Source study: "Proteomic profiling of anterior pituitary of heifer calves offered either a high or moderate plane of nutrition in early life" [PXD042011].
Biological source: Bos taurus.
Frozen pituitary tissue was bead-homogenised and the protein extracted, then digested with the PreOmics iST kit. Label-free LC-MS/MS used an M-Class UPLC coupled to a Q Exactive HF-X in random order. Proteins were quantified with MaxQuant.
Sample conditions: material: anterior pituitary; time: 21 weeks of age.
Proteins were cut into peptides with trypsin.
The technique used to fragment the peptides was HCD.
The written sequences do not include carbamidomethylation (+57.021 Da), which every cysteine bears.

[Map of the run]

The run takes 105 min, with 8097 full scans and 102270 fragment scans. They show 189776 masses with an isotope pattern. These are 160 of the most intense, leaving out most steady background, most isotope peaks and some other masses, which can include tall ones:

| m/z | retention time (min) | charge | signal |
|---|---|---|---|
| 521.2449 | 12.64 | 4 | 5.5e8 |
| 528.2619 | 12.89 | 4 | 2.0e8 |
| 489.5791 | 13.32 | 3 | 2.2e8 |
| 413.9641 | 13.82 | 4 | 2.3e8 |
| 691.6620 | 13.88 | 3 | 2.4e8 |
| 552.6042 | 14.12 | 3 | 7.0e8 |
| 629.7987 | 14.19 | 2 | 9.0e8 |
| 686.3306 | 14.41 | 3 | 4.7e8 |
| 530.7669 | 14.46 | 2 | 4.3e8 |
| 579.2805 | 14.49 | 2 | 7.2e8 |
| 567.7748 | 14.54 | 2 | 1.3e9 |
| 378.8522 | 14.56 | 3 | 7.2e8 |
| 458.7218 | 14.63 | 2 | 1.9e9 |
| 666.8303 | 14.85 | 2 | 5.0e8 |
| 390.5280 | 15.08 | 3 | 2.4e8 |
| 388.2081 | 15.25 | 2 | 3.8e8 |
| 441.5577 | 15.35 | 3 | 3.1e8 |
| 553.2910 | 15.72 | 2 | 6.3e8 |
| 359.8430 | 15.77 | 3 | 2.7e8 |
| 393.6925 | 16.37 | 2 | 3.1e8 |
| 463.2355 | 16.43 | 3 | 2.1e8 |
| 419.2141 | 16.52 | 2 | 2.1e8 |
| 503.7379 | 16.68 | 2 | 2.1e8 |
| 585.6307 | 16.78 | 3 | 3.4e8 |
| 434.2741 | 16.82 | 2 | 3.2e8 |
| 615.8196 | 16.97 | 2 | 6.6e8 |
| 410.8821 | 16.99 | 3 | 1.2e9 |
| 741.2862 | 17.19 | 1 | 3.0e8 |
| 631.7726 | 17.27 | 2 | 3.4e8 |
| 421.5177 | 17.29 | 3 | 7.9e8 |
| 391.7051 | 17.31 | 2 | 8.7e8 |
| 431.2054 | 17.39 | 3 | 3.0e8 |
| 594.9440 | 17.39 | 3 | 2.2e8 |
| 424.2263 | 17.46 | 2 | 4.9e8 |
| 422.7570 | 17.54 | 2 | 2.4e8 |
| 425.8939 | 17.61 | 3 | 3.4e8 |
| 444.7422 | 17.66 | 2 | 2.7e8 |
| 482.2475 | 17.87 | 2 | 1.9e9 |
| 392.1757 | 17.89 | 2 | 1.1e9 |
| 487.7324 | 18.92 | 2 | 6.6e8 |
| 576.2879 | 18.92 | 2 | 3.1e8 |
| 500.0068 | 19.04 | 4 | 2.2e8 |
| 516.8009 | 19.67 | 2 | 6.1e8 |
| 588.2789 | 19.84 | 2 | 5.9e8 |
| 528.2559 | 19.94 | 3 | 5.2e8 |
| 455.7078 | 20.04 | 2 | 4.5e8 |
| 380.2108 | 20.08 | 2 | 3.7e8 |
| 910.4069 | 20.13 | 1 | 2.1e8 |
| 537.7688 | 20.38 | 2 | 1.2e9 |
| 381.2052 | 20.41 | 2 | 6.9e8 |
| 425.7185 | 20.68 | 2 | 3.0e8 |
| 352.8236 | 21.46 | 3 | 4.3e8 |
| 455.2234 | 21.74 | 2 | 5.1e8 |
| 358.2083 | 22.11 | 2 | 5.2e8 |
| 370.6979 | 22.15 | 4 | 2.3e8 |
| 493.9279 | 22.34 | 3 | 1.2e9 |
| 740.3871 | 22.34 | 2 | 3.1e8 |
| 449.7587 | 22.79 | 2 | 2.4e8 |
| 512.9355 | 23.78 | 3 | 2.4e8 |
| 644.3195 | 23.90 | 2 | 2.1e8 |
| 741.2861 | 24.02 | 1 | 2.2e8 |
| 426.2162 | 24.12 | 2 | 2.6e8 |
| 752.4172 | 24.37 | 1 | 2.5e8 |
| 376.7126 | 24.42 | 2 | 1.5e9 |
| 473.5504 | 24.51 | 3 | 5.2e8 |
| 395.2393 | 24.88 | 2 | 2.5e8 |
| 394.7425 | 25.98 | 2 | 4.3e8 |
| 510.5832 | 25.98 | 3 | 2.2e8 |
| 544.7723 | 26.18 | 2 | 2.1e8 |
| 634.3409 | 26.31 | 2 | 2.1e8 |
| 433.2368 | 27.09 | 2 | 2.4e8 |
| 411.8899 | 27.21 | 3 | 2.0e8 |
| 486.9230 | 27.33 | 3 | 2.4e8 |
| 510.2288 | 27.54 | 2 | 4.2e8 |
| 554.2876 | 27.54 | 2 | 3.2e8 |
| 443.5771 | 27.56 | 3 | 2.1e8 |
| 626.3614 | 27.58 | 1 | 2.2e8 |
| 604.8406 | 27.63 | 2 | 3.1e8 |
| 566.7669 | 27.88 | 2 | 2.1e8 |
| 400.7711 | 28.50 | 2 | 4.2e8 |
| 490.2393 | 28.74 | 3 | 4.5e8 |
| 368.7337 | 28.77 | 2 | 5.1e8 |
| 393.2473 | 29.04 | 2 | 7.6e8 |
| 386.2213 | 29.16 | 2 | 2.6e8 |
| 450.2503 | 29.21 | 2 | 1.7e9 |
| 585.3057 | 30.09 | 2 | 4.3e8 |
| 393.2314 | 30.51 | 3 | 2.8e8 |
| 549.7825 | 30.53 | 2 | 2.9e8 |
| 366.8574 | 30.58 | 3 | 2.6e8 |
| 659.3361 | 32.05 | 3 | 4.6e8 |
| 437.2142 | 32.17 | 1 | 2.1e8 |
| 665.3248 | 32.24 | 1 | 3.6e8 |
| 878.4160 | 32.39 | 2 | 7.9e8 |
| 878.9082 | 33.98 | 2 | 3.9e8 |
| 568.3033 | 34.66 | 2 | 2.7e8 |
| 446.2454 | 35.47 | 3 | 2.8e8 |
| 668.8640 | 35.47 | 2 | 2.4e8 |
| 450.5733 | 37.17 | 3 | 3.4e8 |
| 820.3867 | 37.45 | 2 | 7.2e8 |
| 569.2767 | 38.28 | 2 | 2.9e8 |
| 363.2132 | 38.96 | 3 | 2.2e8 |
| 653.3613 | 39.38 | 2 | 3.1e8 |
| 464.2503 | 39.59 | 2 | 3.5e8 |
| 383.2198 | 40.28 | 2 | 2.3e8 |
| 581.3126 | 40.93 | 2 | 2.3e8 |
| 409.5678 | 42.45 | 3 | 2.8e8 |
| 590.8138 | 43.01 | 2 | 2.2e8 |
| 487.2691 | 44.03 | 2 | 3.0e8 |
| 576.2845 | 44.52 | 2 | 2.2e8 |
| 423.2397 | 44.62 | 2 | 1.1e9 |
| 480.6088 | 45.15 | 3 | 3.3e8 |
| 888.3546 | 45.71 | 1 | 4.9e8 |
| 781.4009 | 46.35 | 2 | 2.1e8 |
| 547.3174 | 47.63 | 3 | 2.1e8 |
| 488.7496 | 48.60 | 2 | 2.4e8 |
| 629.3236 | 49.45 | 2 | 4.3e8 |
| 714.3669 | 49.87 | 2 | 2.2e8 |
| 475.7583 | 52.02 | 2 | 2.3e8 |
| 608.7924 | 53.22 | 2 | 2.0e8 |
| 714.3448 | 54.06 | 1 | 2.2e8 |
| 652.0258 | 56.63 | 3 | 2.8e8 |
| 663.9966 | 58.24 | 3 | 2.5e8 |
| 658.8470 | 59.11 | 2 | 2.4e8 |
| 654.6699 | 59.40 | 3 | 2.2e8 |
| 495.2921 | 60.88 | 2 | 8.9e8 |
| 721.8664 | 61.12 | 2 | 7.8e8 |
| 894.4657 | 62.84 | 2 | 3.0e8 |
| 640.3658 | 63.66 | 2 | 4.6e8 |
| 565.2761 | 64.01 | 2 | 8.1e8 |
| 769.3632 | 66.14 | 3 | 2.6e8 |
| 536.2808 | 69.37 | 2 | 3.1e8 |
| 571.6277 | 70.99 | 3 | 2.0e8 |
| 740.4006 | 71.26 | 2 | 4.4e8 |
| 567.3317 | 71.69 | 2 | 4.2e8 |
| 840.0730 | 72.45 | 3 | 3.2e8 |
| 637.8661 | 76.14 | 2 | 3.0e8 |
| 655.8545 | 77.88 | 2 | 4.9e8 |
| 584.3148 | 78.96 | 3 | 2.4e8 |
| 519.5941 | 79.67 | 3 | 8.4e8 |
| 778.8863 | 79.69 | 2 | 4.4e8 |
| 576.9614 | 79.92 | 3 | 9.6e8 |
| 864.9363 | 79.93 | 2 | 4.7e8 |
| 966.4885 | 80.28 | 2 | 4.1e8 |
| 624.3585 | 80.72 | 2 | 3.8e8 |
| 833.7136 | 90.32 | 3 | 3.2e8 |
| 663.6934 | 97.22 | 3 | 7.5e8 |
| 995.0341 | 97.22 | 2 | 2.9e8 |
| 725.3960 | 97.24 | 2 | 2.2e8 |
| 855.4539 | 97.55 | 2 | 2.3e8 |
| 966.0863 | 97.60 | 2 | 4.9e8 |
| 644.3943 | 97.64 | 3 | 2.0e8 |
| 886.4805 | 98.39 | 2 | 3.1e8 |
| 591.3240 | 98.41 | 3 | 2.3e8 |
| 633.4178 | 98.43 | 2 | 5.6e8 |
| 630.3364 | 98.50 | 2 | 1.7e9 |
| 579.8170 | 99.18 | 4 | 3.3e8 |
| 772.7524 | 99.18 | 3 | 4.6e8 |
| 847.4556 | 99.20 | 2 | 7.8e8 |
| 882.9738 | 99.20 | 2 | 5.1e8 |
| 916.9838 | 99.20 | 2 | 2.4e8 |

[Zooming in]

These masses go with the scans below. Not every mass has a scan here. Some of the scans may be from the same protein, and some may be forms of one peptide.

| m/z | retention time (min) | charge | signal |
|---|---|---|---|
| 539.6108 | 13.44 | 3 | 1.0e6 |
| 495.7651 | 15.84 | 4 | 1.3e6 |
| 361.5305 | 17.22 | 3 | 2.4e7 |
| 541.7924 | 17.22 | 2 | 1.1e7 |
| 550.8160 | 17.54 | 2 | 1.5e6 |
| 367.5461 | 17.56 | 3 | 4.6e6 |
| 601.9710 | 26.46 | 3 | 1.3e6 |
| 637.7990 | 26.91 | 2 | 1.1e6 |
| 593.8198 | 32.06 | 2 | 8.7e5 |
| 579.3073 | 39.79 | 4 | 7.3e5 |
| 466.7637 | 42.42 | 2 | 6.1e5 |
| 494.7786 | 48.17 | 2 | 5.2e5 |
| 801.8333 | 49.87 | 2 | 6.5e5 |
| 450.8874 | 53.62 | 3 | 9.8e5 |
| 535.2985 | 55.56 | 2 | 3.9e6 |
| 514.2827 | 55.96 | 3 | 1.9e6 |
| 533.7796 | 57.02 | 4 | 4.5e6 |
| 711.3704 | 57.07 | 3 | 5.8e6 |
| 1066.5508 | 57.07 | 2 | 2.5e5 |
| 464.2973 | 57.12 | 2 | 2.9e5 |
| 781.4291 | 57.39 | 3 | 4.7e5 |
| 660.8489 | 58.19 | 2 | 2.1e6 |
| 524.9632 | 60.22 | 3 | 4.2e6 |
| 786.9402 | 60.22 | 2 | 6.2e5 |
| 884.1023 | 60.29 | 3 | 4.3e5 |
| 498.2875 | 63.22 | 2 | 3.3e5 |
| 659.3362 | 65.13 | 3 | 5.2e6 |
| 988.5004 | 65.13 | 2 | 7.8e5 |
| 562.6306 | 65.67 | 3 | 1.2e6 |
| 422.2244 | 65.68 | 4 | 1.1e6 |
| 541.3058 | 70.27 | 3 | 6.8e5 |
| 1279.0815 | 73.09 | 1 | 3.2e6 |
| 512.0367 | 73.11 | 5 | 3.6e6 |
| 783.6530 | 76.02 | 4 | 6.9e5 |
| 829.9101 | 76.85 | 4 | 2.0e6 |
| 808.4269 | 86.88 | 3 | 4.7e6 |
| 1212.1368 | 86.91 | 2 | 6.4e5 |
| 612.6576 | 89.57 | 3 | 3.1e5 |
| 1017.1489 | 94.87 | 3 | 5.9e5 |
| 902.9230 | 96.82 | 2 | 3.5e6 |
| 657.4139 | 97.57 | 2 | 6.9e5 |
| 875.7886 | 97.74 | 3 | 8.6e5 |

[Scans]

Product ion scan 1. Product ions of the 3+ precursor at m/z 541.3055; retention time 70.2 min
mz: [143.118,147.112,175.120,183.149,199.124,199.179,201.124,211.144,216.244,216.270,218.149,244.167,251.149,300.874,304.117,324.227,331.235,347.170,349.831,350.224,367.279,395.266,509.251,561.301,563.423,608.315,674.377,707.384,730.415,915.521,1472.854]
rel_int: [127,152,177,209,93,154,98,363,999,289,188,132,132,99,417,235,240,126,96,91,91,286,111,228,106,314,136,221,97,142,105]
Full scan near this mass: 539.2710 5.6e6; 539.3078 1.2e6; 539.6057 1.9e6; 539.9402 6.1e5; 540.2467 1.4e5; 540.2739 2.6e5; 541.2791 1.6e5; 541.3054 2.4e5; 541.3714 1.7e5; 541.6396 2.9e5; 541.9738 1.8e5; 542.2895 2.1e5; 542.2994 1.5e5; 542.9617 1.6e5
Peak labels:
ion	m/z
y(1)	175.12
y(3)	347.17
y(5)	561.30
y(6)	674.38
y(8)	915.52
b(2)	251.15
b(5)	509.25
b(6)	608.32
b(7)	707.38
Plausible peptides:
#1 HLSGNVVLQLTLGDR - 99%
Protein: Protein HP-25 homolog 2 (Q2KIU3)

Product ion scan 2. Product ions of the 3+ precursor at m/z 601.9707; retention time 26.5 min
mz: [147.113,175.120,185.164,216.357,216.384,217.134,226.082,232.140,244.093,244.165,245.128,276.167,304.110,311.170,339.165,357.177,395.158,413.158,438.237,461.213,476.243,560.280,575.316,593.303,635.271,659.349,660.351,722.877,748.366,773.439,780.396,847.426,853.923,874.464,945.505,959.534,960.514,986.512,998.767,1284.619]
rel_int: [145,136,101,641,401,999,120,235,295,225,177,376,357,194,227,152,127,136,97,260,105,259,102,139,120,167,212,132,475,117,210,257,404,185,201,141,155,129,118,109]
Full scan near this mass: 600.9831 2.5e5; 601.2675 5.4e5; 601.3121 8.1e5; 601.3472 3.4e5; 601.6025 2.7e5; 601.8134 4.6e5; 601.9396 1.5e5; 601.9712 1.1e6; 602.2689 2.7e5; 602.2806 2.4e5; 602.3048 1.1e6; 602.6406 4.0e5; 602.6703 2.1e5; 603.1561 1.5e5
Peak labels:
ion	m/z
y(1)	175.12
y(2)	276.17
y(4)	476.24
y(5)	575.32
y(9)	986.51
y(13)++	722.88
y(14)++	780.40
y(15)++	853.92
b(2)	245.13
a(2)	217.13
Plausible peptides:
#1 PFDNTSRPSQVVAETR - 99%
Protein: Elongation factor 2 (EEF2, Q3SYU2)

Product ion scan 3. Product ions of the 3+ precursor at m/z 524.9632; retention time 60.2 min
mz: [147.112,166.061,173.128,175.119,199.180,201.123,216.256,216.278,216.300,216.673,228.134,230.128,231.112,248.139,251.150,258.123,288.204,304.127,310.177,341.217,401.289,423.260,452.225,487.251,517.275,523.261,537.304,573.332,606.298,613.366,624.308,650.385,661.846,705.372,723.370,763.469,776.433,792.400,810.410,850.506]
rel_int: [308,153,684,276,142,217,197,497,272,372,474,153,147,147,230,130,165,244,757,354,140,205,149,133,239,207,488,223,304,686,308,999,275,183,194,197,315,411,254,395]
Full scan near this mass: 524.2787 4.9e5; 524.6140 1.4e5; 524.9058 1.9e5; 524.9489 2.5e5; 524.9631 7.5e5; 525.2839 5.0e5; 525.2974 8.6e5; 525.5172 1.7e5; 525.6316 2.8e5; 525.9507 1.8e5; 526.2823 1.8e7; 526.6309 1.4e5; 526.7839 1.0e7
Peak labels:
ion	m/z
y(1)	147.11
y(2)	310.18
y(3)	423.26
y(4)	537.30
y(5)	650.39
y(6)	763.47
y(7)	850.51
b(5)	452.23
b(6)	523.26
b(7)	624.31
b(8)	723.37
b(9)	810.41
b(7)-H2O	606.30
b(8)-H2O	705.37
b(9)-H2O	792.40
internal-SL-CO	173.13
internal-SL	201.12
internal-IN	228.13
internal-LH	251.15
internal-IIN	341.22
Plausible peptides:
#1 GGSLHATVSIINIYK - 99%
Protein: Procollagen C-endopeptidase enhancer 2 (PCOLCE2, Q1RMV2)

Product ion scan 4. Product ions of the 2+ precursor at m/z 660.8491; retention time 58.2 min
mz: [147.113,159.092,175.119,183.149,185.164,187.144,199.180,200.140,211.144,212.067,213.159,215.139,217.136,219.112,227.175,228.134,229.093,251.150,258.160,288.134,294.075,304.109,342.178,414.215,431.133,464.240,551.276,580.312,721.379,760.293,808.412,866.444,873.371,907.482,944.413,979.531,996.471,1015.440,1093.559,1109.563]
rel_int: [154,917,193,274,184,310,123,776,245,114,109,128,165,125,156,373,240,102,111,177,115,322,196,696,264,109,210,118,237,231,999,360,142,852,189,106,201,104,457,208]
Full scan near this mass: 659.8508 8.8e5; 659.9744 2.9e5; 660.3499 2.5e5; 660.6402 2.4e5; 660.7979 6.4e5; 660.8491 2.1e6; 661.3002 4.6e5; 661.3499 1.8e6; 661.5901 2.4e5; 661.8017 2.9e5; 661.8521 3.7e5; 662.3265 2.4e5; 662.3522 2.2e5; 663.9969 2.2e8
Peak labels:
ion	m/z
y(1)	175.12
y(4)	464.24
y(5)	551.28
y(7)	721.38
y(8)	808.41
y(9)	907.48
y(10)	1093.56
b(2)	228.13
b(3)	414.22
y(2)-H2O	258.16
a(2)	200.14
imm(W)	159.09
Plausible peptides:
#1 NLWVSGLSSTTR - 99%
Protein: Scaffold attachment factor B2 (SAFB2, A0AAA9S1Z4)

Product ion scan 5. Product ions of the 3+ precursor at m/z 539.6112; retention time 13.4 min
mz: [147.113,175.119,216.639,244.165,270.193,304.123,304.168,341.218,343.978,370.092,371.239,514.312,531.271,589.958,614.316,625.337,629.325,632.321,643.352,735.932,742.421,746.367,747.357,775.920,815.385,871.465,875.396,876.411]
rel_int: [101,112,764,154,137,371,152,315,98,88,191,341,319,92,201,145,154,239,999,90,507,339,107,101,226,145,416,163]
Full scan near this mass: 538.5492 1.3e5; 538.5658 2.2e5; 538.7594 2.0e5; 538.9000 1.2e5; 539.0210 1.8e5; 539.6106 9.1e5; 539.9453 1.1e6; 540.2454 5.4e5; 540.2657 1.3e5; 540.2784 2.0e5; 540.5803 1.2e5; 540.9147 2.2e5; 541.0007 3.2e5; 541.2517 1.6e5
Peak labels:
ion	m/z
y(1)	147.11
y(2)	244.17
y(4)	514.31
y(5)	643.35
y(6)	742.42
y(7)	871.47
b(2)	270.19
b(3)	371.24
b(4)	531.27
b(5)	632.32
b(6)	746.37
b(7)	875.40
y(5)-H2O	625.34
b(5)-H2O	614.32
Plausible peptides:
#1 RITCTNEVENRPK - 99%
Protein: Chimaerin (CHN1, A7Z037)

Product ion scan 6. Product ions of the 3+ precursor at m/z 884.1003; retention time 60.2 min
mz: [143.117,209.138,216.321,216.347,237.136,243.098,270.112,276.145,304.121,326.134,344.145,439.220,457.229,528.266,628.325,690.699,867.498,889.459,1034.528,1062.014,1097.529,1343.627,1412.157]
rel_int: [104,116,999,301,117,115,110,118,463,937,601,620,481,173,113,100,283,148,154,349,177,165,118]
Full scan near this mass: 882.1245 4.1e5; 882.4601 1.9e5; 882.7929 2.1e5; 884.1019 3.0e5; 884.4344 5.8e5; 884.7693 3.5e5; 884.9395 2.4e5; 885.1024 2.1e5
Peak labels:
ion	m/z
y(23)++	1062.01
y(24)++	1097.53
b(2)	243.10
b(3)	344.15
b(4)	457.23
b(5)	528.27
b(3)-H2O	326.13
b(4)-H2O	439.22
Plausible peptides:
#1 [Acetyl]-AETLAGSSDSGSGTAAVVSGVSEVGTRR - 60%
Protein: Scaffold attachment factor B2 (SAFB2, A0AAA9S1Z4), if the peptide is right

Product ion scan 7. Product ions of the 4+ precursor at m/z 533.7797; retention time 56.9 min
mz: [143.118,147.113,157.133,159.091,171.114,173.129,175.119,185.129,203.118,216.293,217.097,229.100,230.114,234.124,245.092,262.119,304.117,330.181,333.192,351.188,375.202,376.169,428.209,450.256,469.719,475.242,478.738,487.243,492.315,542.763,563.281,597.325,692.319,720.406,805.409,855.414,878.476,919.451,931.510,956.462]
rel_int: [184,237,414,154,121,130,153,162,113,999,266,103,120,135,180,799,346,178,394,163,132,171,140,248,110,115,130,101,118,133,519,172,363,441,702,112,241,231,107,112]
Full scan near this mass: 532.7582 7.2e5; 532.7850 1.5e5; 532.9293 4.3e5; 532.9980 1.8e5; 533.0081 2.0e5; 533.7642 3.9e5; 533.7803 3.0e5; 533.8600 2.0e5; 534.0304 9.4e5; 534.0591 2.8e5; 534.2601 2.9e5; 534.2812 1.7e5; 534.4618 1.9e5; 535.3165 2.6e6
Peak labels:
ion	m/z
y(1)	147.11
y(3)++	173.13
y(4)	492.32
y(6)	720.41
y(8)	878.48
b(3)	351.19
b(4)	450.26
b(5)	597.33
b(7)	855.41
b(7)++	428.21
b(8)	956.46
b(8)++	478.74
b(9)++	542.76
y(9)-H2O	931.51
b(8)-H2O++	469.72
internal-AGT	230.11
internal-PMF	376.17
Plausible peptides:
#1 RGHVFEETQVAGTPMFVVK - 99%
Protein: Elongation factor 2 (EEF2, Q3SYU2)

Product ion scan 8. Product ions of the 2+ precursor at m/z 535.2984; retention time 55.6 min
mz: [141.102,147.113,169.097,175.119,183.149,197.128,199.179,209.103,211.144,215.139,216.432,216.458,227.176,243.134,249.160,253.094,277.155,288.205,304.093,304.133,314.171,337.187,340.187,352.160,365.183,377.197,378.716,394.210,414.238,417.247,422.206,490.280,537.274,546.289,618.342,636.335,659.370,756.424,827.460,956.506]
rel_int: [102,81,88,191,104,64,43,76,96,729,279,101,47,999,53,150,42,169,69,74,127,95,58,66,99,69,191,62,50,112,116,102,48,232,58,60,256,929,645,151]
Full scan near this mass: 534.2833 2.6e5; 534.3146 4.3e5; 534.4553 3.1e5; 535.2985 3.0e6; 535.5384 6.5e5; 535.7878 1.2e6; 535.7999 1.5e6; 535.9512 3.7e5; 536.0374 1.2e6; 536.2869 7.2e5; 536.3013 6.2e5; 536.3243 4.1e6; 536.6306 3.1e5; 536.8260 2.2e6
Peak labels:
ion	m/z
y(1)	175.12
y(2)	288.21
y(3)	417.25
y(4)	546.29
y(5)	659.37
y(6)	756.42
y(6)++	378.72
y(7)	827.46
y(7)++	414.24
y(8)	956.51
b(2)	243.13
b(3)	314.17
a(2)	215.14
internal-AP-CO	141.10
internal-AP	169.10
internal-PL-CO	183.15
internal-PL	211.14
internal-PLE	340.19
Plausible peptides:
#1 LEAPLEELR - 99%
Protein: 26S proteasome non-ATPase regulatory subunit 5 (PSMD5, Q0P5A6)
Probable co-eluting peptide: DHVYLQLHHLPPAQLAMR [z=4] - b(2) 253.09, b(3) 352.16, y(3) 377.20, y(4) 490.28, y(5) 618.34

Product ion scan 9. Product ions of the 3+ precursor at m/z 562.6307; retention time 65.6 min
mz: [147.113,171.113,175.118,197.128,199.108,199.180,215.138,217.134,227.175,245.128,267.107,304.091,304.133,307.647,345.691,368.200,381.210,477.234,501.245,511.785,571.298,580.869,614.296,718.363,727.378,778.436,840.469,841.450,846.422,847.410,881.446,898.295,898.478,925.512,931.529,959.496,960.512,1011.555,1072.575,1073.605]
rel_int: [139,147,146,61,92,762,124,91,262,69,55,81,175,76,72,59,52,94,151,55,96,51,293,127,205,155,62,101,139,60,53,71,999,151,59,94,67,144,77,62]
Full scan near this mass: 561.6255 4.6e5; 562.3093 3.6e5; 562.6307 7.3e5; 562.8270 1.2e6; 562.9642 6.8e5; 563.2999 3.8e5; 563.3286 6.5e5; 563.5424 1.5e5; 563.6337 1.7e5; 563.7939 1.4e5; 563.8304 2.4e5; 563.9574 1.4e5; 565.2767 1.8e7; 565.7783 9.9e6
Peak labels:
ion	m/z
y(1)	147.11
y(4)	477.23
y(5)	614.30
y(5)++	307.65
y(6)	727.38
y(7)	840.47
b(4)	571.30
b(5)	718.36
b(6)	846.42
b(7)	959.50
b(8)	1072.58
b(3)-NH3	368.20
Plausible peptides:
#1 LRDWFQLLHENSK - 99%
Protein: Testican-2 (SPOCK2, A0AAA9TT86)

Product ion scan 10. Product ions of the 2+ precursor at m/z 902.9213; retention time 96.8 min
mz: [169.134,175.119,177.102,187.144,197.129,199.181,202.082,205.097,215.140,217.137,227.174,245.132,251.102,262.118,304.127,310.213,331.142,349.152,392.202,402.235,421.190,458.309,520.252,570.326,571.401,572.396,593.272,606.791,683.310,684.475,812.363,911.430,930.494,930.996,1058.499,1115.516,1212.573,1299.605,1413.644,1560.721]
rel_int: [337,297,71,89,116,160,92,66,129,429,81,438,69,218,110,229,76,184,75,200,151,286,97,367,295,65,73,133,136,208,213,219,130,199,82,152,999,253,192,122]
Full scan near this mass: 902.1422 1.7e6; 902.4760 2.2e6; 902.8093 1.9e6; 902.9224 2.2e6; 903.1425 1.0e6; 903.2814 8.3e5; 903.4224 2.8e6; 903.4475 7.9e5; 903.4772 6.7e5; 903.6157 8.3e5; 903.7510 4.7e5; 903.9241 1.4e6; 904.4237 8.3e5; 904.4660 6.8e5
Peak labels:
ion	m/z
y(1)	175.12
y(3)	421.19
y(4)	520.25
y(5)	683.31
y(6)	812.36
y(7)	911.43
y(8)	1058.50
y(9)	1115.52
y(10)	1212.57
y(10)++	606.79
y(11)	1299.61
y(12)	1413.64
y(13)	1560.72
b(2)	245.13
b(3)	392.20
b(5)	593.27
a(2)	217.14
internal-GF-CO	177.10
internal-NS	202.08
internal-GF	205.10
internal-FN	262.12
internal-FNS-H2O	331.14
internal-FNS	349.15
Plausible peptides:
#1 LMFNSPGFVEYVMDR - 99%
Protein: 26S proteasome non-ATPase regulatory subunit 5 (PSMD5, Q0P5A6)

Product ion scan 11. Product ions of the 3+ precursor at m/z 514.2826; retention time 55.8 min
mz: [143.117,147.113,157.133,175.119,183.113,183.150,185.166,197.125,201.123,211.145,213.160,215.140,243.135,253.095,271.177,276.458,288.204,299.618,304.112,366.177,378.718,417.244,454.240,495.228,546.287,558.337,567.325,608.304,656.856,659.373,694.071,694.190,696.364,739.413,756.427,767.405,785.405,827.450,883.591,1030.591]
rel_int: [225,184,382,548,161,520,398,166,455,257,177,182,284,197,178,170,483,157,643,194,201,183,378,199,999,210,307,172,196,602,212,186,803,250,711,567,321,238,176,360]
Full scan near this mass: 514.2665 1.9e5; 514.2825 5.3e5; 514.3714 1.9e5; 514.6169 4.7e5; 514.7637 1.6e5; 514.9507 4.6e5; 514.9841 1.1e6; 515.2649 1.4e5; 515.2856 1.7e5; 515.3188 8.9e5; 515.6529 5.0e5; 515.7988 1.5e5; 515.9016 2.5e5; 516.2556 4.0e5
Relative to scan 8, this peptide measures about 471.24 Da heavier. Shared peaks include scan 8's y(1), y(2), y(3), y(4), y(5), y(6), y(6)++ and y(7). Moved by the same mass: that scan's b(3) to 785.41 (b(7) here).
Peak labels:
ion	m/z
y(1)	175.12
y(2)	288.20
y(3)	417.24
y(4)	546.29
y(5)	659.37
y(6)	756.43
y(6)++	378.72
y(7)	827.45
y(11)++	656.86
b(7)	785.41
y(2)-NH3	271.18
y(6)-NH3	739.41
b(4)-H2O	454.24
b(5)-H2O	567.33
b(6)-H2O	696.36
b(7)-H2O	767.41
a(2)	201.12
internal-PL-CO	183.15
internal-PL	211.15
internal-LE-CO	215.14
internal-LE	243.14
Plausible peptides:
#1 EVSRLEAPLEELR - 99%
Protein: 26S proteasome non-ATPase regulatory subunit 5 (PSMD5, Q0P5A6)

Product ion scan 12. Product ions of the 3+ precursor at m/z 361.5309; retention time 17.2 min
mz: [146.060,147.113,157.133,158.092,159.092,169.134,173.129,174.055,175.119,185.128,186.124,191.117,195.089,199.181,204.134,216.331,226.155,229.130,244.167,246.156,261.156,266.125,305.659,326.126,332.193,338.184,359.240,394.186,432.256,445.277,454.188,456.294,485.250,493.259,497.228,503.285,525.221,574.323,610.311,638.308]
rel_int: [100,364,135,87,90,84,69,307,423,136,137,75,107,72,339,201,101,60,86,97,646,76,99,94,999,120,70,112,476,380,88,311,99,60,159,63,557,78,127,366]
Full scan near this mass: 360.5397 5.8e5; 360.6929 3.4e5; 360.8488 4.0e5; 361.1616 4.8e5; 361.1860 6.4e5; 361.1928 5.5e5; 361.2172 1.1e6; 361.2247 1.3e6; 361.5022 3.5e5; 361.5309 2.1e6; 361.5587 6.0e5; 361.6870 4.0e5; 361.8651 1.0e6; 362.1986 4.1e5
Peak labels:
ion	m/z
y(1)	147.11
y(2)	204.13
y(3)	261.16
y(4)	332.19
y(5)	445.28
b(3)	326.13
b(5)	454.19
b(6)	525.22
b(7)	638.31
y(2)-H2O	186.12
a(6)	497.23
a(7)	610.31
internal-AI-CO	157.13
internal-AI	185.13
internal-GH	195.09
internal-GHA	266.13
Plausible peptides:
#1 MGHAGAIIAGGK - 99%
Protein: Succinate--CoA ligase [ADP/GDP-forming] subunit alpha, mitochondrial (SUCLG1, Q58DR8)

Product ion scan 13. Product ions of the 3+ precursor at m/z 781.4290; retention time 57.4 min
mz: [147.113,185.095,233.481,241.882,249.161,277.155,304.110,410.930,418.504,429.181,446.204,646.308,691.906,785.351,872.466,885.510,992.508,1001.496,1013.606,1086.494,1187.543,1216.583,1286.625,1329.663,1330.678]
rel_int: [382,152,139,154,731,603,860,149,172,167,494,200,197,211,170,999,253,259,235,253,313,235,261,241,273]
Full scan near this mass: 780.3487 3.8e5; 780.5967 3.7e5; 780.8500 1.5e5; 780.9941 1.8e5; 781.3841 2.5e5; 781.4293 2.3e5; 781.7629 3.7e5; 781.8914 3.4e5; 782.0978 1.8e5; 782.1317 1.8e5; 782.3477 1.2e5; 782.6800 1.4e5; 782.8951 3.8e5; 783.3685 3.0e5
Peak labels:
ion	m/z
y(1)	147.11
y(8)	885.51
y(9)	1013.61
b(7)	872.47
b(8)	1001.50
b(10)	1216.58
b(11)	1329.66
b(11) isotope	1330.68
Plausible peptides:
#1 YNRPDIIETNIKPSILEAQK - 90%
Protein: Elongator complex protein 1 (ELP1, A0A3Q1M6R3)

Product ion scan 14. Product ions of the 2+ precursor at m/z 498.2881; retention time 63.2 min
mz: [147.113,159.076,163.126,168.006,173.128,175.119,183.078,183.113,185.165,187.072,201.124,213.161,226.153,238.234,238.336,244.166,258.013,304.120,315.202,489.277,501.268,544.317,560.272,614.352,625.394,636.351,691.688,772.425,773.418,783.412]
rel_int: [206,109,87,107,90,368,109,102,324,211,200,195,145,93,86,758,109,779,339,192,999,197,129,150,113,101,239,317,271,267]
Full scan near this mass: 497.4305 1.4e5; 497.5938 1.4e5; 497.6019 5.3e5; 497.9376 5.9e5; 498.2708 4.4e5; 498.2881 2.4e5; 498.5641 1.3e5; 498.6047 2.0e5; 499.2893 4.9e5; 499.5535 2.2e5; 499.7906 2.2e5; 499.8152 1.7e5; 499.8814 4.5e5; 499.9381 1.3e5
Peak labels:
ion	m/z
y(1)	175.12
y(5)	489.28
y(6)	636.35
y(7)	783.41
b(2)	213.16
a(2)	185.17
Plausible peptides:
#1 IVFFAGVSR - 98%
Protein: Intraflagellar transport protein 140 homolog (IFT140, E1B860)

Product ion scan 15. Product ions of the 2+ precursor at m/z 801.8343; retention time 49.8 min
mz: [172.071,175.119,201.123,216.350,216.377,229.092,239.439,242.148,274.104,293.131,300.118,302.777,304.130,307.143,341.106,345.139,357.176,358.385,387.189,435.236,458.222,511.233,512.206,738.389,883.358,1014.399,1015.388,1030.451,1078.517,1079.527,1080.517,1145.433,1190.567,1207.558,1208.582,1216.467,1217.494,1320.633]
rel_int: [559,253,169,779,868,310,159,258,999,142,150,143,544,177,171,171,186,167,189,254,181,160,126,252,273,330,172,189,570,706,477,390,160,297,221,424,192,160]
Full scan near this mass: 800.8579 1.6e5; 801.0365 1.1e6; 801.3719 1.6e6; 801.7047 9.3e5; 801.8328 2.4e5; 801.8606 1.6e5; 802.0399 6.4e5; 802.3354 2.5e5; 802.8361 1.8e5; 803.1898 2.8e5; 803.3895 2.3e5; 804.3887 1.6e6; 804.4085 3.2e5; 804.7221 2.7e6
Peak labels:
ion	m/z
y(2)	307.14
y(4)	511.23
y(7)	883.36
y(8)	1014.40
y(9)	1145.43
y(10)	1216.47
b(3)	274.10
b(4)	387.19
b(5)	458.22
internal-GDIA	357.18
Plausible peptides:
#1 TGDIAMMDEQGFCK - 99%
Protein: Medium-chain acyl-CoA ligase ACSF2, mitochondrial (ACSF2, Q17QJ1)

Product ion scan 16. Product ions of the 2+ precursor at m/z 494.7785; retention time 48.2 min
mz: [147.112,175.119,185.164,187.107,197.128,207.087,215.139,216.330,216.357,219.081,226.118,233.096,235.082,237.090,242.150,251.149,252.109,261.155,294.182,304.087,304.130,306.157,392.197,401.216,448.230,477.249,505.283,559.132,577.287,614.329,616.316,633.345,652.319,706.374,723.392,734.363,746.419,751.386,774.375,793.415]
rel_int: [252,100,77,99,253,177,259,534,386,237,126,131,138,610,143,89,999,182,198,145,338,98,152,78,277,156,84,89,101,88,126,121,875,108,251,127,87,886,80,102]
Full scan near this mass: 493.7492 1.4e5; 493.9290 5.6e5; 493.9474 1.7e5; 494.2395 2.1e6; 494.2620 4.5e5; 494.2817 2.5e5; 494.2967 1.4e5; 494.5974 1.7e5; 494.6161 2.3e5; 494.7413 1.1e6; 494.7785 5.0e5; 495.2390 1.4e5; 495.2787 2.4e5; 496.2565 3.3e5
Peak labels:
ion	m/z
y(1)	147.11
y(2)	261.16
y(3)	392.20
y(4)	505.28
y(5)	633.35
y(6)	746.42
y(5)-NH3	616.32
a(2)	215.14
Plausible peptides:
#1 EILQIMNK - 90%
Protein: Polyribonucleotide nucleotidyltransferase 1, mitochondrial (PNPT1, A0AAA9T7E7)

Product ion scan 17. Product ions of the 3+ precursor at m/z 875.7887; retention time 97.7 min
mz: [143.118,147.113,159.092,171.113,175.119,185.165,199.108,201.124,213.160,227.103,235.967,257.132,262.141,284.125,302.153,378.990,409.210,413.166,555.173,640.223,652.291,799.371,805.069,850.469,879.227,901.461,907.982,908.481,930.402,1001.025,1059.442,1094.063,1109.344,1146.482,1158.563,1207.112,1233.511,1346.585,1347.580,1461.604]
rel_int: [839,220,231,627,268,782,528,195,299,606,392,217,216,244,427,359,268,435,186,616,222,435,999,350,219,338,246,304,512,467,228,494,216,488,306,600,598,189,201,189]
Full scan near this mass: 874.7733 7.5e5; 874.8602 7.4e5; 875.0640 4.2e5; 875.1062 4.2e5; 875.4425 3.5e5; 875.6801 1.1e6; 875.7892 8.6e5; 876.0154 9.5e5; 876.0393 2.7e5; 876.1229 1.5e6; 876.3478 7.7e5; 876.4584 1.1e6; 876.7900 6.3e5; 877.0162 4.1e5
Peak labels:
ion	m/z
y(1)	175.12
y(15)++	850.47
y(16)++	907.98
y(17)++	1001.03
y(19)++	1094.06
y(21)++	1207.11
y(21)+++	805.07
b(2)	213.16
a(2)	185.17
internal-PEG	284.13
internal-PEGE	413.17
imm(W)	159.09
y(16)++ isotope	908.48
Plausible peptides:
#1 IVPEGEWDQFMGALREPLPATLR - 90%
Protein: tRNA (cytosine(34)-C(5))-methyltransferase (NSUN2, A0AAA9SZ98)

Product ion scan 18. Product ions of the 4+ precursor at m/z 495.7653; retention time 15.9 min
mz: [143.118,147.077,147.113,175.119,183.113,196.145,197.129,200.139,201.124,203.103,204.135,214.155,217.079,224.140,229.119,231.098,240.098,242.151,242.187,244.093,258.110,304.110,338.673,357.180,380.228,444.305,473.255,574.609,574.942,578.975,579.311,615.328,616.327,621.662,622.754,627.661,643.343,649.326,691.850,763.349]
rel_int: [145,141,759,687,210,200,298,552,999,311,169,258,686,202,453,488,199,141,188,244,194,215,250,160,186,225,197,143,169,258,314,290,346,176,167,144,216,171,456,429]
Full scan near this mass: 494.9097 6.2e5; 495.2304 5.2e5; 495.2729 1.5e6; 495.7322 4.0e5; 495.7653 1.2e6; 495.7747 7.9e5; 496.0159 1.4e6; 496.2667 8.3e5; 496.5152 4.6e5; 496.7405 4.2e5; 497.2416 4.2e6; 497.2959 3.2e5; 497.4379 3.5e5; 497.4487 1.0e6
Peak labels:
ion	m/z
y(1)	147.11
y(5)	649.33
y(11)++	691.85
y(15)+++	627.66
b(2)	229.12
b(3)	357.18
y(2)-H2O	242.19
a(2)	201.12
Plausible peptides:
#1 VEQLKPYHAHKEEMIK - 90%
Protein: Cytokine-like nuclear factor N-PAC (GLYR1, A4FUF0)

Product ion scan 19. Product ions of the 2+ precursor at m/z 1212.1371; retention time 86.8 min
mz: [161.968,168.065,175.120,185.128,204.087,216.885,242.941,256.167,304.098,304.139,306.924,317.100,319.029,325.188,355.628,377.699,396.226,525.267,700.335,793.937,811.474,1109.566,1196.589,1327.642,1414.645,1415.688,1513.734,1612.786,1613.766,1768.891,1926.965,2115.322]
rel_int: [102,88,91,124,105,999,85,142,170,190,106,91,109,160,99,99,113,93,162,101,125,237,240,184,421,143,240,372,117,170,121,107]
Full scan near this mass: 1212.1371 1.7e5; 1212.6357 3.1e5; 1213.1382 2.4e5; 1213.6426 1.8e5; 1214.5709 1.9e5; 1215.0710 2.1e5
Peak labels:
ion	m/z
y(6)	700.34
y(10)	1109.57
y(11)	1196.59
y(12)	1327.64
y(13)	1414.65
y(14)	1513.73
y(15)	1612.79
y(17)	1768.89
y(19)	1926.97
b(2)	185.13
b(3)	256.17
b(9)	811.47
Plausible peptides:
#1 IAALQSAGVVVSMSPAQLGTTMYK - 90%
Protein: Succinate--CoA ligase [ADP/GDP-forming] subunit alpha, mitochondrial (SUCLG1, Q58DR8)

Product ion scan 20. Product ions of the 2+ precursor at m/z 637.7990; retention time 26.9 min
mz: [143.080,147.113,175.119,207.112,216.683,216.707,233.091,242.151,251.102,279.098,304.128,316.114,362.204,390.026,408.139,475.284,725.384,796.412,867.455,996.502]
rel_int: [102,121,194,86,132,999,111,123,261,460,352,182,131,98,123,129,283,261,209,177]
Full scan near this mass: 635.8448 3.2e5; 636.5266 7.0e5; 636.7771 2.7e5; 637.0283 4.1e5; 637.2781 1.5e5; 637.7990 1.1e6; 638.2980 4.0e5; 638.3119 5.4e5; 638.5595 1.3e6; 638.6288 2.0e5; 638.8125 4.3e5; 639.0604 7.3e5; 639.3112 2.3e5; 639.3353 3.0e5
Peak labels:
ion	m/z
y(1)	147.11
y(3)	362.20
y(4)	475.28
y(6)	725.38
y(7)	796.41
y(8)	867.46
y(9)	996.50
b(2)	279.10
b(3)	408.14
a(2)	251.10
internal-AA	143.08
internal-IQ	242.15
internal-DEA	316.11
Plausible peptides:
#1 YDEAASYIQSK - 99%
Protein: Guanine nucleotide-binding protein G(i) subunit alpha-2 (GNAI2, F6RQC9)

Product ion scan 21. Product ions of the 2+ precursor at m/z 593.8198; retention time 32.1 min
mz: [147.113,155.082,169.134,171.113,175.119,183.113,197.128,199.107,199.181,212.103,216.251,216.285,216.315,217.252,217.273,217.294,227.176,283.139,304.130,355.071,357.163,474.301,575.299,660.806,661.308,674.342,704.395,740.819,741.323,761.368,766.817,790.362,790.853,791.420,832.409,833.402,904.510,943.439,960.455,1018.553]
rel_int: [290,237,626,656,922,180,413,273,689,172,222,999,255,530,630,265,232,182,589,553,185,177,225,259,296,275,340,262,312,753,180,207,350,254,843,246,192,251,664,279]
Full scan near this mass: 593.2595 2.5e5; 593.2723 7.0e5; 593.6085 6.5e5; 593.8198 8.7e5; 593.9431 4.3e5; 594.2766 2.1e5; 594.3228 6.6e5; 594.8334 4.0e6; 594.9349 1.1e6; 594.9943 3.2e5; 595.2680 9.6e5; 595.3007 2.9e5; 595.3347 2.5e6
Peak labels:
ion	m/z
y(1)	175.12
y(5)	674.34
y(6)	761.37
y(7)	832.41
y(8)	960.46
b(2)	227.18
y(8)-NH3	943.44
a(2)	199.18
Plausible peptides:
#1 LLQASGQWQR - 99%
Protein: Intraflagellar transport protein 140 homolog (IFT140, E1B860)

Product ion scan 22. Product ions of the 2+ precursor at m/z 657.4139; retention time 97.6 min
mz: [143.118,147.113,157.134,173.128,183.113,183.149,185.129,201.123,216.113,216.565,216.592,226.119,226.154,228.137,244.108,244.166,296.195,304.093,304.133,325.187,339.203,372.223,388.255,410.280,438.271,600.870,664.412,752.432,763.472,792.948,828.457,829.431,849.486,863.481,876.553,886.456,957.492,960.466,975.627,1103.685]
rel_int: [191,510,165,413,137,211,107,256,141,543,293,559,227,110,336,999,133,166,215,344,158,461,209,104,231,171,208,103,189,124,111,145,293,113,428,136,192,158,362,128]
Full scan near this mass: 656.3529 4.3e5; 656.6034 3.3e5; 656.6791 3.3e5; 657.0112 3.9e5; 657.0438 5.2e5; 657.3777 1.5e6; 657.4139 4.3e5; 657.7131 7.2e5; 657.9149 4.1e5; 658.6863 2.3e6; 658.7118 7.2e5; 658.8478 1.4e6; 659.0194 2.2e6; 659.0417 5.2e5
Peak labels:
ion	m/z
y(1)	147.11
y(4)	388.26
y(6)	664.41
y(7)	763.47
y(8)	876.55
y(9)	975.63
y(10)	1103.69
y(11)++	600.87
b(3)	339.20
b(4)	438.27
a(2)	183.15
internal-PQV	325.19
Plausible peptides:
#1 LPQVLVYLGALK - 99%
Protein: Queuosine 5'-phosphate N-glycosylase/hydrolase (QNG1, Q1JP73)

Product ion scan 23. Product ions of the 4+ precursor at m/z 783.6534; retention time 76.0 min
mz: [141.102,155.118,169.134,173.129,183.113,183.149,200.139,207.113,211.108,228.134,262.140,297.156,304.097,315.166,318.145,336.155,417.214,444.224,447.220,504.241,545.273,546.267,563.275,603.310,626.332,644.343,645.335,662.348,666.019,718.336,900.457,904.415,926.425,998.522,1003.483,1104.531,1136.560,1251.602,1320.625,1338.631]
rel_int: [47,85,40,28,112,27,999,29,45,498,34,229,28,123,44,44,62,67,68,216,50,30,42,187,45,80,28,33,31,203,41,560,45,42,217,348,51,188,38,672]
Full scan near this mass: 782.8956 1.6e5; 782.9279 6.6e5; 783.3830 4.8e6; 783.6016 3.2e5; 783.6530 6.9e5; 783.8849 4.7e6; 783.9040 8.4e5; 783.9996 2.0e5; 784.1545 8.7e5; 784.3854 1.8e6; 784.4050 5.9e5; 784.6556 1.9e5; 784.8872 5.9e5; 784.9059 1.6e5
Peak labels:
ion	m/z
y(17)++	900.46
y(19)++	998.52
y(19)+++	666.02
b(9)	926.43
b(11)	1136.56
Plausible peptides:
#1 SSGELDHTVPLPVGGFSYVQGHVGLHLSNK - 30%
Protein: Medium-chain acyl-CoA ligase ACSF2, mitochondrial (ACSF2, Q17QJ1), if the peptide is right

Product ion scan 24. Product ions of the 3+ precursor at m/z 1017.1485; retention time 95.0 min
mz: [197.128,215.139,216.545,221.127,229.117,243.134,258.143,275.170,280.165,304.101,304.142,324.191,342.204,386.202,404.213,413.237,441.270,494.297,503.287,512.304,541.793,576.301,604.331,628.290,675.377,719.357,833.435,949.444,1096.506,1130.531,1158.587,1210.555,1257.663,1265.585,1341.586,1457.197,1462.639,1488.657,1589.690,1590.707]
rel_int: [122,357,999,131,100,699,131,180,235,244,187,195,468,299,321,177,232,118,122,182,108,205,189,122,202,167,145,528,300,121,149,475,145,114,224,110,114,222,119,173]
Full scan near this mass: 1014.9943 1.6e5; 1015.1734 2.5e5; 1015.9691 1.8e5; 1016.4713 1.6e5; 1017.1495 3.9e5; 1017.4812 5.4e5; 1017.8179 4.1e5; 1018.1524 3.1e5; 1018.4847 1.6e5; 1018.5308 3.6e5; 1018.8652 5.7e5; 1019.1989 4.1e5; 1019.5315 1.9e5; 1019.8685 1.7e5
Peak labels:
ion	m/z
y(2)	275.17
y(3)	404.21
y(4)	503.29
y(5)	604.33
y(6)	719.36
y(8)	949.44
y(9)	1096.51
y(10)	1210.56
y(11)	1341.59
y(12)	1488.66
y(13)	1589.69
b(2)	243.13
b(3)	342.20
b(4)	441.27
b(5)	512.30
b(6)	675.38
b(8)	833.44
y(2)-NH3	258.14
y(3)-H2O	386.20
b(3)-H2O	324.19
b(5)-H2O	494.30
a(2)	215.14
internal-PV	197.13
internal-VE	229.12
Plausible peptides:
#1 ELVVAYGTTENSPVTFMNFTEDTVEQK - 99%
Protein: Medium-chain acyl-CoA ligase ACSF2, mitochondrial (ACSF2, Q17QJ1)

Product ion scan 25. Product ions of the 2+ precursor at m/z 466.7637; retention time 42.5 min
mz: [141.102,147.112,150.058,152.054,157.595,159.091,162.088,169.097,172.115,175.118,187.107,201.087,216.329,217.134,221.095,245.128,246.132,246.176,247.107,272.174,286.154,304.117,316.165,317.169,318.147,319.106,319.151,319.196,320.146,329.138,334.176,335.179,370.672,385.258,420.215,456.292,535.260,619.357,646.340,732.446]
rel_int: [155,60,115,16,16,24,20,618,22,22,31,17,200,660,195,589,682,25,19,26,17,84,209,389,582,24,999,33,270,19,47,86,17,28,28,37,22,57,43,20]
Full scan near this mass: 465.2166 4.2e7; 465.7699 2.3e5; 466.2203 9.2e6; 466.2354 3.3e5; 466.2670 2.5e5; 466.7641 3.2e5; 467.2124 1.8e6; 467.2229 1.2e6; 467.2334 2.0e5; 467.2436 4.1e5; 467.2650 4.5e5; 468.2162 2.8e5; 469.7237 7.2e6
Peak labels:
ion	m/z
y(1)	175.12
y(2)	272.17
y(3)	385.26
y(4)	456.29
y(5)	619.36
y(6)	732.45
b(2)	201.09
Plausible peptides:
#1 EAIYALPR - 90%
Protein: Supervillin (SVIL, O46385)

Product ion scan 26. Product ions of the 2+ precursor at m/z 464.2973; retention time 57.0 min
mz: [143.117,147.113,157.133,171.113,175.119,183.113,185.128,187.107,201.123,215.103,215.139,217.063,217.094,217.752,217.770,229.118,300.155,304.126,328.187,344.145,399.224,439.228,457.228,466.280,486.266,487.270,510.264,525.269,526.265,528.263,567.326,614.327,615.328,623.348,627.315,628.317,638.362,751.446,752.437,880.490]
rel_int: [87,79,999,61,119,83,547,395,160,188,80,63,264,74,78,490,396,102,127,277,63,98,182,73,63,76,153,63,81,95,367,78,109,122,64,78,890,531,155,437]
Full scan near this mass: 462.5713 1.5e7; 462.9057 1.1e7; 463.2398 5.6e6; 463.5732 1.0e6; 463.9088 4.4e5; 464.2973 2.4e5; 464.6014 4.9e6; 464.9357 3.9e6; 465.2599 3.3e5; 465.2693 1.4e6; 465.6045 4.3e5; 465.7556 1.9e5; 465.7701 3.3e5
Peak labels:
ion	m/z
y(1)	147.11
b(2)	171.11
b(3)	300.16
y(2)-NH3	201.12
a(2)	143.12
Plausible peptides:
#1 AVELLLAAK - 85%
Protein: Intraflagellar transport protein 140 homolog (IFT140, E1B860)

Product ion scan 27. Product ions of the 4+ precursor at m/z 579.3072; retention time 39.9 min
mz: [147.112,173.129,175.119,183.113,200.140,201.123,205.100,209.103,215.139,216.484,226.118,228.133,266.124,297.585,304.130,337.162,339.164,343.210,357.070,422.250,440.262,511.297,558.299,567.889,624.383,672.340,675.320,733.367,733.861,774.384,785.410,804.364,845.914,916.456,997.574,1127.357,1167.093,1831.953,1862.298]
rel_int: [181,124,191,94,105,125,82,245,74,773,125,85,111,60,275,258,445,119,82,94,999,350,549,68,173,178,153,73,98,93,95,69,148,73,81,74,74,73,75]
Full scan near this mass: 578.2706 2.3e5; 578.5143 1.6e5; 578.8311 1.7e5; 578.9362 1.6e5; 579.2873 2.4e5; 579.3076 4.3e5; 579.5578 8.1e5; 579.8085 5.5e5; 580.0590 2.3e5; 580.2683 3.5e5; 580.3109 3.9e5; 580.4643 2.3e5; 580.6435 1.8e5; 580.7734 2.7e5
Peak labels:
ion	m/z
y(1)	175.12
y(3)	343.21
y(4)	440.26
y(5)	511.30
y(6)	624.38
b(2)	209.10
b(3)	266.12
b(4)	337.16
b(8)	675.32
b(9)	774.38
b(16)++	733.37
b(18)++	845.91
y(4)-H2O	422.25
internal-PQ	226.12
internal-PSPG	339.16
b(16)++ isotope	733.86
Plausible peptides:
#1 AHGAPSPGVLGPHASEPQLAPPAR - 90%
Protein: non-specific serine/threonine protein kinase (PAK4, A0AAF6DLY7)

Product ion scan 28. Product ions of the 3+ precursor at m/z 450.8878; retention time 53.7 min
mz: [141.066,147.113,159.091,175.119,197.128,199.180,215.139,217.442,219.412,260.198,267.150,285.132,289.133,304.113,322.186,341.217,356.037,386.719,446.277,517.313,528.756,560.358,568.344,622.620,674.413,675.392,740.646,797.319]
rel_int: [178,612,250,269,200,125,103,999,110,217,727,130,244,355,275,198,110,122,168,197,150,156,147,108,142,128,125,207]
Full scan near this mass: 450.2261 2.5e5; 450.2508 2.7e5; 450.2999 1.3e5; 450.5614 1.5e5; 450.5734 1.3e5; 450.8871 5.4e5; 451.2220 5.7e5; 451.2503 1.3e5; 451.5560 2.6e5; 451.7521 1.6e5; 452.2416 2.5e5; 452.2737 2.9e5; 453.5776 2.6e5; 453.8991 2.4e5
Peak labels:
ion	m/z
y(1)	147.11
y(2)	260.20
y(3)	446.28
y(4)	517.31
y(9)++	528.76
a(2)	267.15
imm(W)	159.09
Plausible peptides:
#1 FFGTEDHAWIK - 90%
Protein: Cytokine-like nuclear factor N-PAC (GLYR1, A4FUF0)

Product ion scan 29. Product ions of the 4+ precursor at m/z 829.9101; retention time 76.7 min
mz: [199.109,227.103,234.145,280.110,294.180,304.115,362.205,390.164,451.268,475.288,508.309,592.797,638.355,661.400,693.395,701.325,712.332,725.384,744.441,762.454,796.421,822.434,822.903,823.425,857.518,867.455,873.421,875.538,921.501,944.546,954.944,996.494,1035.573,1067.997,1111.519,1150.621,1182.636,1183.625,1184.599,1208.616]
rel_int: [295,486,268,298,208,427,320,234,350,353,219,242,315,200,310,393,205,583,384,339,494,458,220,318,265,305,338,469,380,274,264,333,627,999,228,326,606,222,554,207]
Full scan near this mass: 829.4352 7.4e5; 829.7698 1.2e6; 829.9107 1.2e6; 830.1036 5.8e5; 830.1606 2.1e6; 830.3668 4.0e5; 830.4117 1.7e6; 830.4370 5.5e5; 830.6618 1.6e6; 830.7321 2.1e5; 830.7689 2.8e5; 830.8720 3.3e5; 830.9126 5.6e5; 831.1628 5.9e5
Compared with scan 20, the neutral mass is about 2042.03 Da heavier. Recurring here: that scan's y(3), y(4), y(6), y(7), y(8) and y(9).
Peak labels:
ion	m/z
y(2)	234.15
y(3)	362.21
y(4)	475.29
y(5)	638.36
y(6)	725.38
y(7)	796.42
y(8)	867.46
y(9)	996.49
y(10)	1111.52
y(15)++	822.90
y(16)++	873.42
y(17)++	954.94
y(19)++	1068.00
y(19)+++	712.33
b(4)	451.27
b(6)	661.40
b(7)	762.45
b(8)	875.54
b(9)	1035.57
b(10)	1182.64
b(7)-H2O	744.44
b(8)-H2O	857.52
internal-PE-CO	199.11
internal-PE	227.10
internal-PEY	390.16
Plausible peptides:
#1 IIHSPLTICFPEYTGANKYDEAASYIQSK - 99%
Protein: Guanine nucleotide-binding protein G(i) subunit alpha-2 (GNAI2, F6RQC9)

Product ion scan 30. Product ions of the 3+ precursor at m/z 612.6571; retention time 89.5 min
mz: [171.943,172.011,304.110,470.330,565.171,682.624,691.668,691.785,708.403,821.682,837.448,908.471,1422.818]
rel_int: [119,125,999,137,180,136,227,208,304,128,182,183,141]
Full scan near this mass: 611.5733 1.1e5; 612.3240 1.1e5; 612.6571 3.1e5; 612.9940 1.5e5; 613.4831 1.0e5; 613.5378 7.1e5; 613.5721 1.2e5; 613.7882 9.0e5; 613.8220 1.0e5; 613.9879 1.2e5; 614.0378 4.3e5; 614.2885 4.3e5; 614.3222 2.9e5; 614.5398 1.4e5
Peak labels:
ion	m/z
y(6)	708.40
y(7)	837.45
y(8)	908.47
Plausible peptides:
#1 EAADQLLSVAEGSYLIR via the M+1 peak - 60%
Protein: Chimaerin (CHN1, A7Z037), if the peptide is right

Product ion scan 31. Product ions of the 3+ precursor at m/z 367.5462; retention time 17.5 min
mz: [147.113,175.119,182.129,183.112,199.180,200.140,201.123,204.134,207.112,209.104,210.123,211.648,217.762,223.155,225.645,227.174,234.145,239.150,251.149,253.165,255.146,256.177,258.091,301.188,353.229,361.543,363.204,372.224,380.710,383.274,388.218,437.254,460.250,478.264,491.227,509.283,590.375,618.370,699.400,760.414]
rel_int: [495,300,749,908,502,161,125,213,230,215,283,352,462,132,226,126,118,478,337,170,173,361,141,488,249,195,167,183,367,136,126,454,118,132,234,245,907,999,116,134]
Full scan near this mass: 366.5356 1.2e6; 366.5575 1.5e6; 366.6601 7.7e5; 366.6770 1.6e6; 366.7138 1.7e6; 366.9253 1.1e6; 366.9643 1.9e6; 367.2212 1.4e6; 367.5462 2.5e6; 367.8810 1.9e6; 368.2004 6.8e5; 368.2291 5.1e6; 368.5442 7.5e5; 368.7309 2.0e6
Peak labels:
ion	m/z
y(1)	147.11
y(2)	234.15
y(4)	491.23
y(6)	760.41
y(6)++	380.71
y(7)++	437.25
b(2)-H2O	210.12
a(2)	200.14
prec-H2O+++	361.54
internal-LIR	383.27
Plausible peptides:
#1 QVLIRPCSK - 99%
Protein: Small ribosomal subunit protein uS8 (RPS15A, Q76I82)

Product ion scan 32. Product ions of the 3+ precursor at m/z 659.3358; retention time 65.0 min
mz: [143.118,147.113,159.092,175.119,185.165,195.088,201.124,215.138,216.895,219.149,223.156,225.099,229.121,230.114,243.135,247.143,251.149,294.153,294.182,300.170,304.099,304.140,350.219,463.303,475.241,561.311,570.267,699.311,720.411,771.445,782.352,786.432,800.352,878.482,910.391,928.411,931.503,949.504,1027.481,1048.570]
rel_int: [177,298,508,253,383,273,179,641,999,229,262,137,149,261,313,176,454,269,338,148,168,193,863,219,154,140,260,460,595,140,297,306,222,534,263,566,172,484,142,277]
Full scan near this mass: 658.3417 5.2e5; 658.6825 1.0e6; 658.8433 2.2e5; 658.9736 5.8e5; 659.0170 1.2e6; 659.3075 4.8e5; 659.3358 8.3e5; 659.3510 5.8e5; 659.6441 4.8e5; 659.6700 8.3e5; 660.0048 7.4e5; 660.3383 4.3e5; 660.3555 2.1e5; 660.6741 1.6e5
Compared with scan 7, this peptide measures about 156.10 Da lighter. Shared peaks include that scan's y(1), y(6) and y(8). Shifted by that mass: scan 7's b(3) to 195.09 (b(2) here), b(4) to 294.15 (b(3) here), b(7) to 699.31 (b(6) here), b(8) to 800.35 (b(7) here).
Peak labels:
ion	m/z
y(1)	147.11
y(6)	720.41
y(8)	878.48
y(9)	949.50
y(10)	1048.57
b(2)	195.09
b(3)	294.15
b(5)	570.27
b(6)	699.31
b(7)	800.35
b(8)	928.41
b(9)	1027.48
y(9)-H2O	931.50
b(7)-H2O	782.35
b(8)-H2O	910.39
internal-AGT	230.11
Plausible peptides:
#1 GHVFEETQVAGTPMFVVK - 99%
Protein: Elongation factor 2 (EEF2, Q3SYU2)

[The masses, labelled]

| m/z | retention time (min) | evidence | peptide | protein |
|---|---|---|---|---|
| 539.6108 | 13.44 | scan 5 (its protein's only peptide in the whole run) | RITCTNEVENRPK | CHN1 (rests on one peptide) |
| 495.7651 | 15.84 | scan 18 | VEQLKPYHAHKEEMIK | GLYR1 |
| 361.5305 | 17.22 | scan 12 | MGHAGAIIAGGK | SUCLG1 |
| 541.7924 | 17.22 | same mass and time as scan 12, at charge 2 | MGHAGAIIAGGK | SUCLG1 |
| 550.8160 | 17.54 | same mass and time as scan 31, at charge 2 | QVLIRPCSK | RPS15A |
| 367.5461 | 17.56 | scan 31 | QVLIRPCSK | RPS15A |
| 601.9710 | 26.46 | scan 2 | PFDNTSRPSQVVAETR | EEF2 |
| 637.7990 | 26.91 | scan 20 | YDEAASYIQSK | GNAI2 |
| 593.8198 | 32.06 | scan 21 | LLQASGQWQR | IFT140 |
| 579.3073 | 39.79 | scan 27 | AHGAPSPGVLGPHASEPQLAPPAR | PAK4 |
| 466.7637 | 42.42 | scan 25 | EAIYALPR | SVIL |
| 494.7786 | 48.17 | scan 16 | EILQIMNK | PNPT1 |
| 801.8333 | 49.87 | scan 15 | TGDIAMMDEQGFCK | ACSF2 |
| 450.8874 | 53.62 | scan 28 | FFGTEDHAWIK | GLYR1 |
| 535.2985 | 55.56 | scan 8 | LEAPLEELR | PSMD5 |
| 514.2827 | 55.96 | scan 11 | EVSRLEAPLEELR | PSMD5 |
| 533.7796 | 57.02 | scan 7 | RGHVFEETQVAGTPMFVVK | EEF2 |
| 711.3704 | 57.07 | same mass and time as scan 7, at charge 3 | RGHVFEETQVAGTPMFVVK | EEF2 |
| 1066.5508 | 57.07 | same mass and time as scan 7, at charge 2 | RGHVFEETQVAGTPMFVVK | EEF2 |
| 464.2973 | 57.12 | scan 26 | AVELLLAAK | IFT140 |
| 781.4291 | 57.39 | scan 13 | YNRPDIIETNIKPSILEAQK | ELP1 |
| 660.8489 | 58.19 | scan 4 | NLWVSGLSSTTR | SAFB2 |
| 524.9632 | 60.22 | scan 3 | GGSLHATVSIINIYK | PCOLCE2 |
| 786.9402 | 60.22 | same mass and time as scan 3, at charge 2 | GGSLHATVSIINIYK | PCOLCE2 |
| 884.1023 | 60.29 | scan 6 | [Acetyl]-AETLAGSSDSGSGTAAVVSGVSEVGTRR (uncertain) | SAFB2, if the peptide is right |
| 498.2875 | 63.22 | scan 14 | IVFFAGVSR | IFT140 |
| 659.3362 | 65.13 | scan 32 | GHVFEETQVAGTPMFVVK | EEF2 |
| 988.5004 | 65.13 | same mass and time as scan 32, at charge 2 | GHVFEETQVAGTPMFVVK | EEF2 |
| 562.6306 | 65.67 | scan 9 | LRDWFQLLHENSK | SPOCK2 |
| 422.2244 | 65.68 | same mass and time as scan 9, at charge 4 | LRDWFQLLHENSK | SPOCK2 |
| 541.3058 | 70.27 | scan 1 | HLSGNVVLQLTLGDR | Protein HP-25 homolog 2 (Q2KIU3) |
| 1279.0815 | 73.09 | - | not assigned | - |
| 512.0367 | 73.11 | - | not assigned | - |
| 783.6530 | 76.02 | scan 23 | SSGELDHTVPLPVGGFSYVQGHVGLHLSNK (only a guess) | ACSF2, if the peptide is right |
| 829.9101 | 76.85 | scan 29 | IIHSPLTICFPEYTGANKYDEAASYIQSK | GNAI2 |
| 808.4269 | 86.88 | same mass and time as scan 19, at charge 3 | IAALQSAGVVVSMSPAQLGTTMYK | SUCLG1 |
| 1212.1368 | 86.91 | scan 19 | IAALQSAGVVVSMSPAQLGTTMYK | SUCLG1 |
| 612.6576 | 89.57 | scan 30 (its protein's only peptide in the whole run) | EAADQLLSVAEGSYLIR via the M+1 peak (uncertain) | CHN1, if the peptide is right (rests on one peptide) |
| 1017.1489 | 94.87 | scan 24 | ELVVAYGTTENSPVTFMNFTEDTVEQK | ACSF2 |
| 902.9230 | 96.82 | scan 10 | LMFNSPGFVEYVMDR | PSMD5 |
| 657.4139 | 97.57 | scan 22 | LPQVLVYLGALK | QNG1 |
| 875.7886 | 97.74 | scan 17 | IVPEGEWDQFMGALREPLPATLR | NSUN2 |

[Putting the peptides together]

- Scans 2, 7 and 32: 3 peptides of Elongation factor 2 (EEF2, Q3SYU2). These scans cover residues 767-785 and 824-839 of its 858 residues.
- Scans 8, 10 and 11: 3 peptides of 26S proteasome non-ATPase regulatory subunit 5 (PSMD5, Q0P5A6). These scans cover residues 11-23 and 429-443 of its 503 residues.
- Scans 12 and 19: 2 peptides of Succinate--CoA ligase [ADP/GDP-forming] subunit alpha, mitochondrial (SUCLG1, Q58DR8). These scans cover residues 297-308 and 315-338 of its 346 residues.
- Scans 14, 21 and 26: 3 peptides of Intraflagellar transport protein 140 homolog (IFT140, E1B860). These scans cover residues 873-882, 1137-1145 and 1229-1237 of its 1457 residues.
- Scans 15 and 24: 2 peptides of Medium-chain acyl-CoA ligase ACSF2, mitochondrial (ACSF2, Q17QJ1). These scans cover residues 403-429 and 491-504 of its 615 residues. Scan 23 may belong here too.
- Scans 18 and 28: 2 peptides of Cytokine-like nuclear factor N-PAC (GLYR1, A4FUF0). These scans cover residues 46-72 of its 553 residues.
- Scans 20 and 29: 2 peptides of Guanine nucleotide-binding protein G(i) subunit alpha-2 (GNAI2, F6RQC9). These scans cover residues 360-388 of its 436 residues.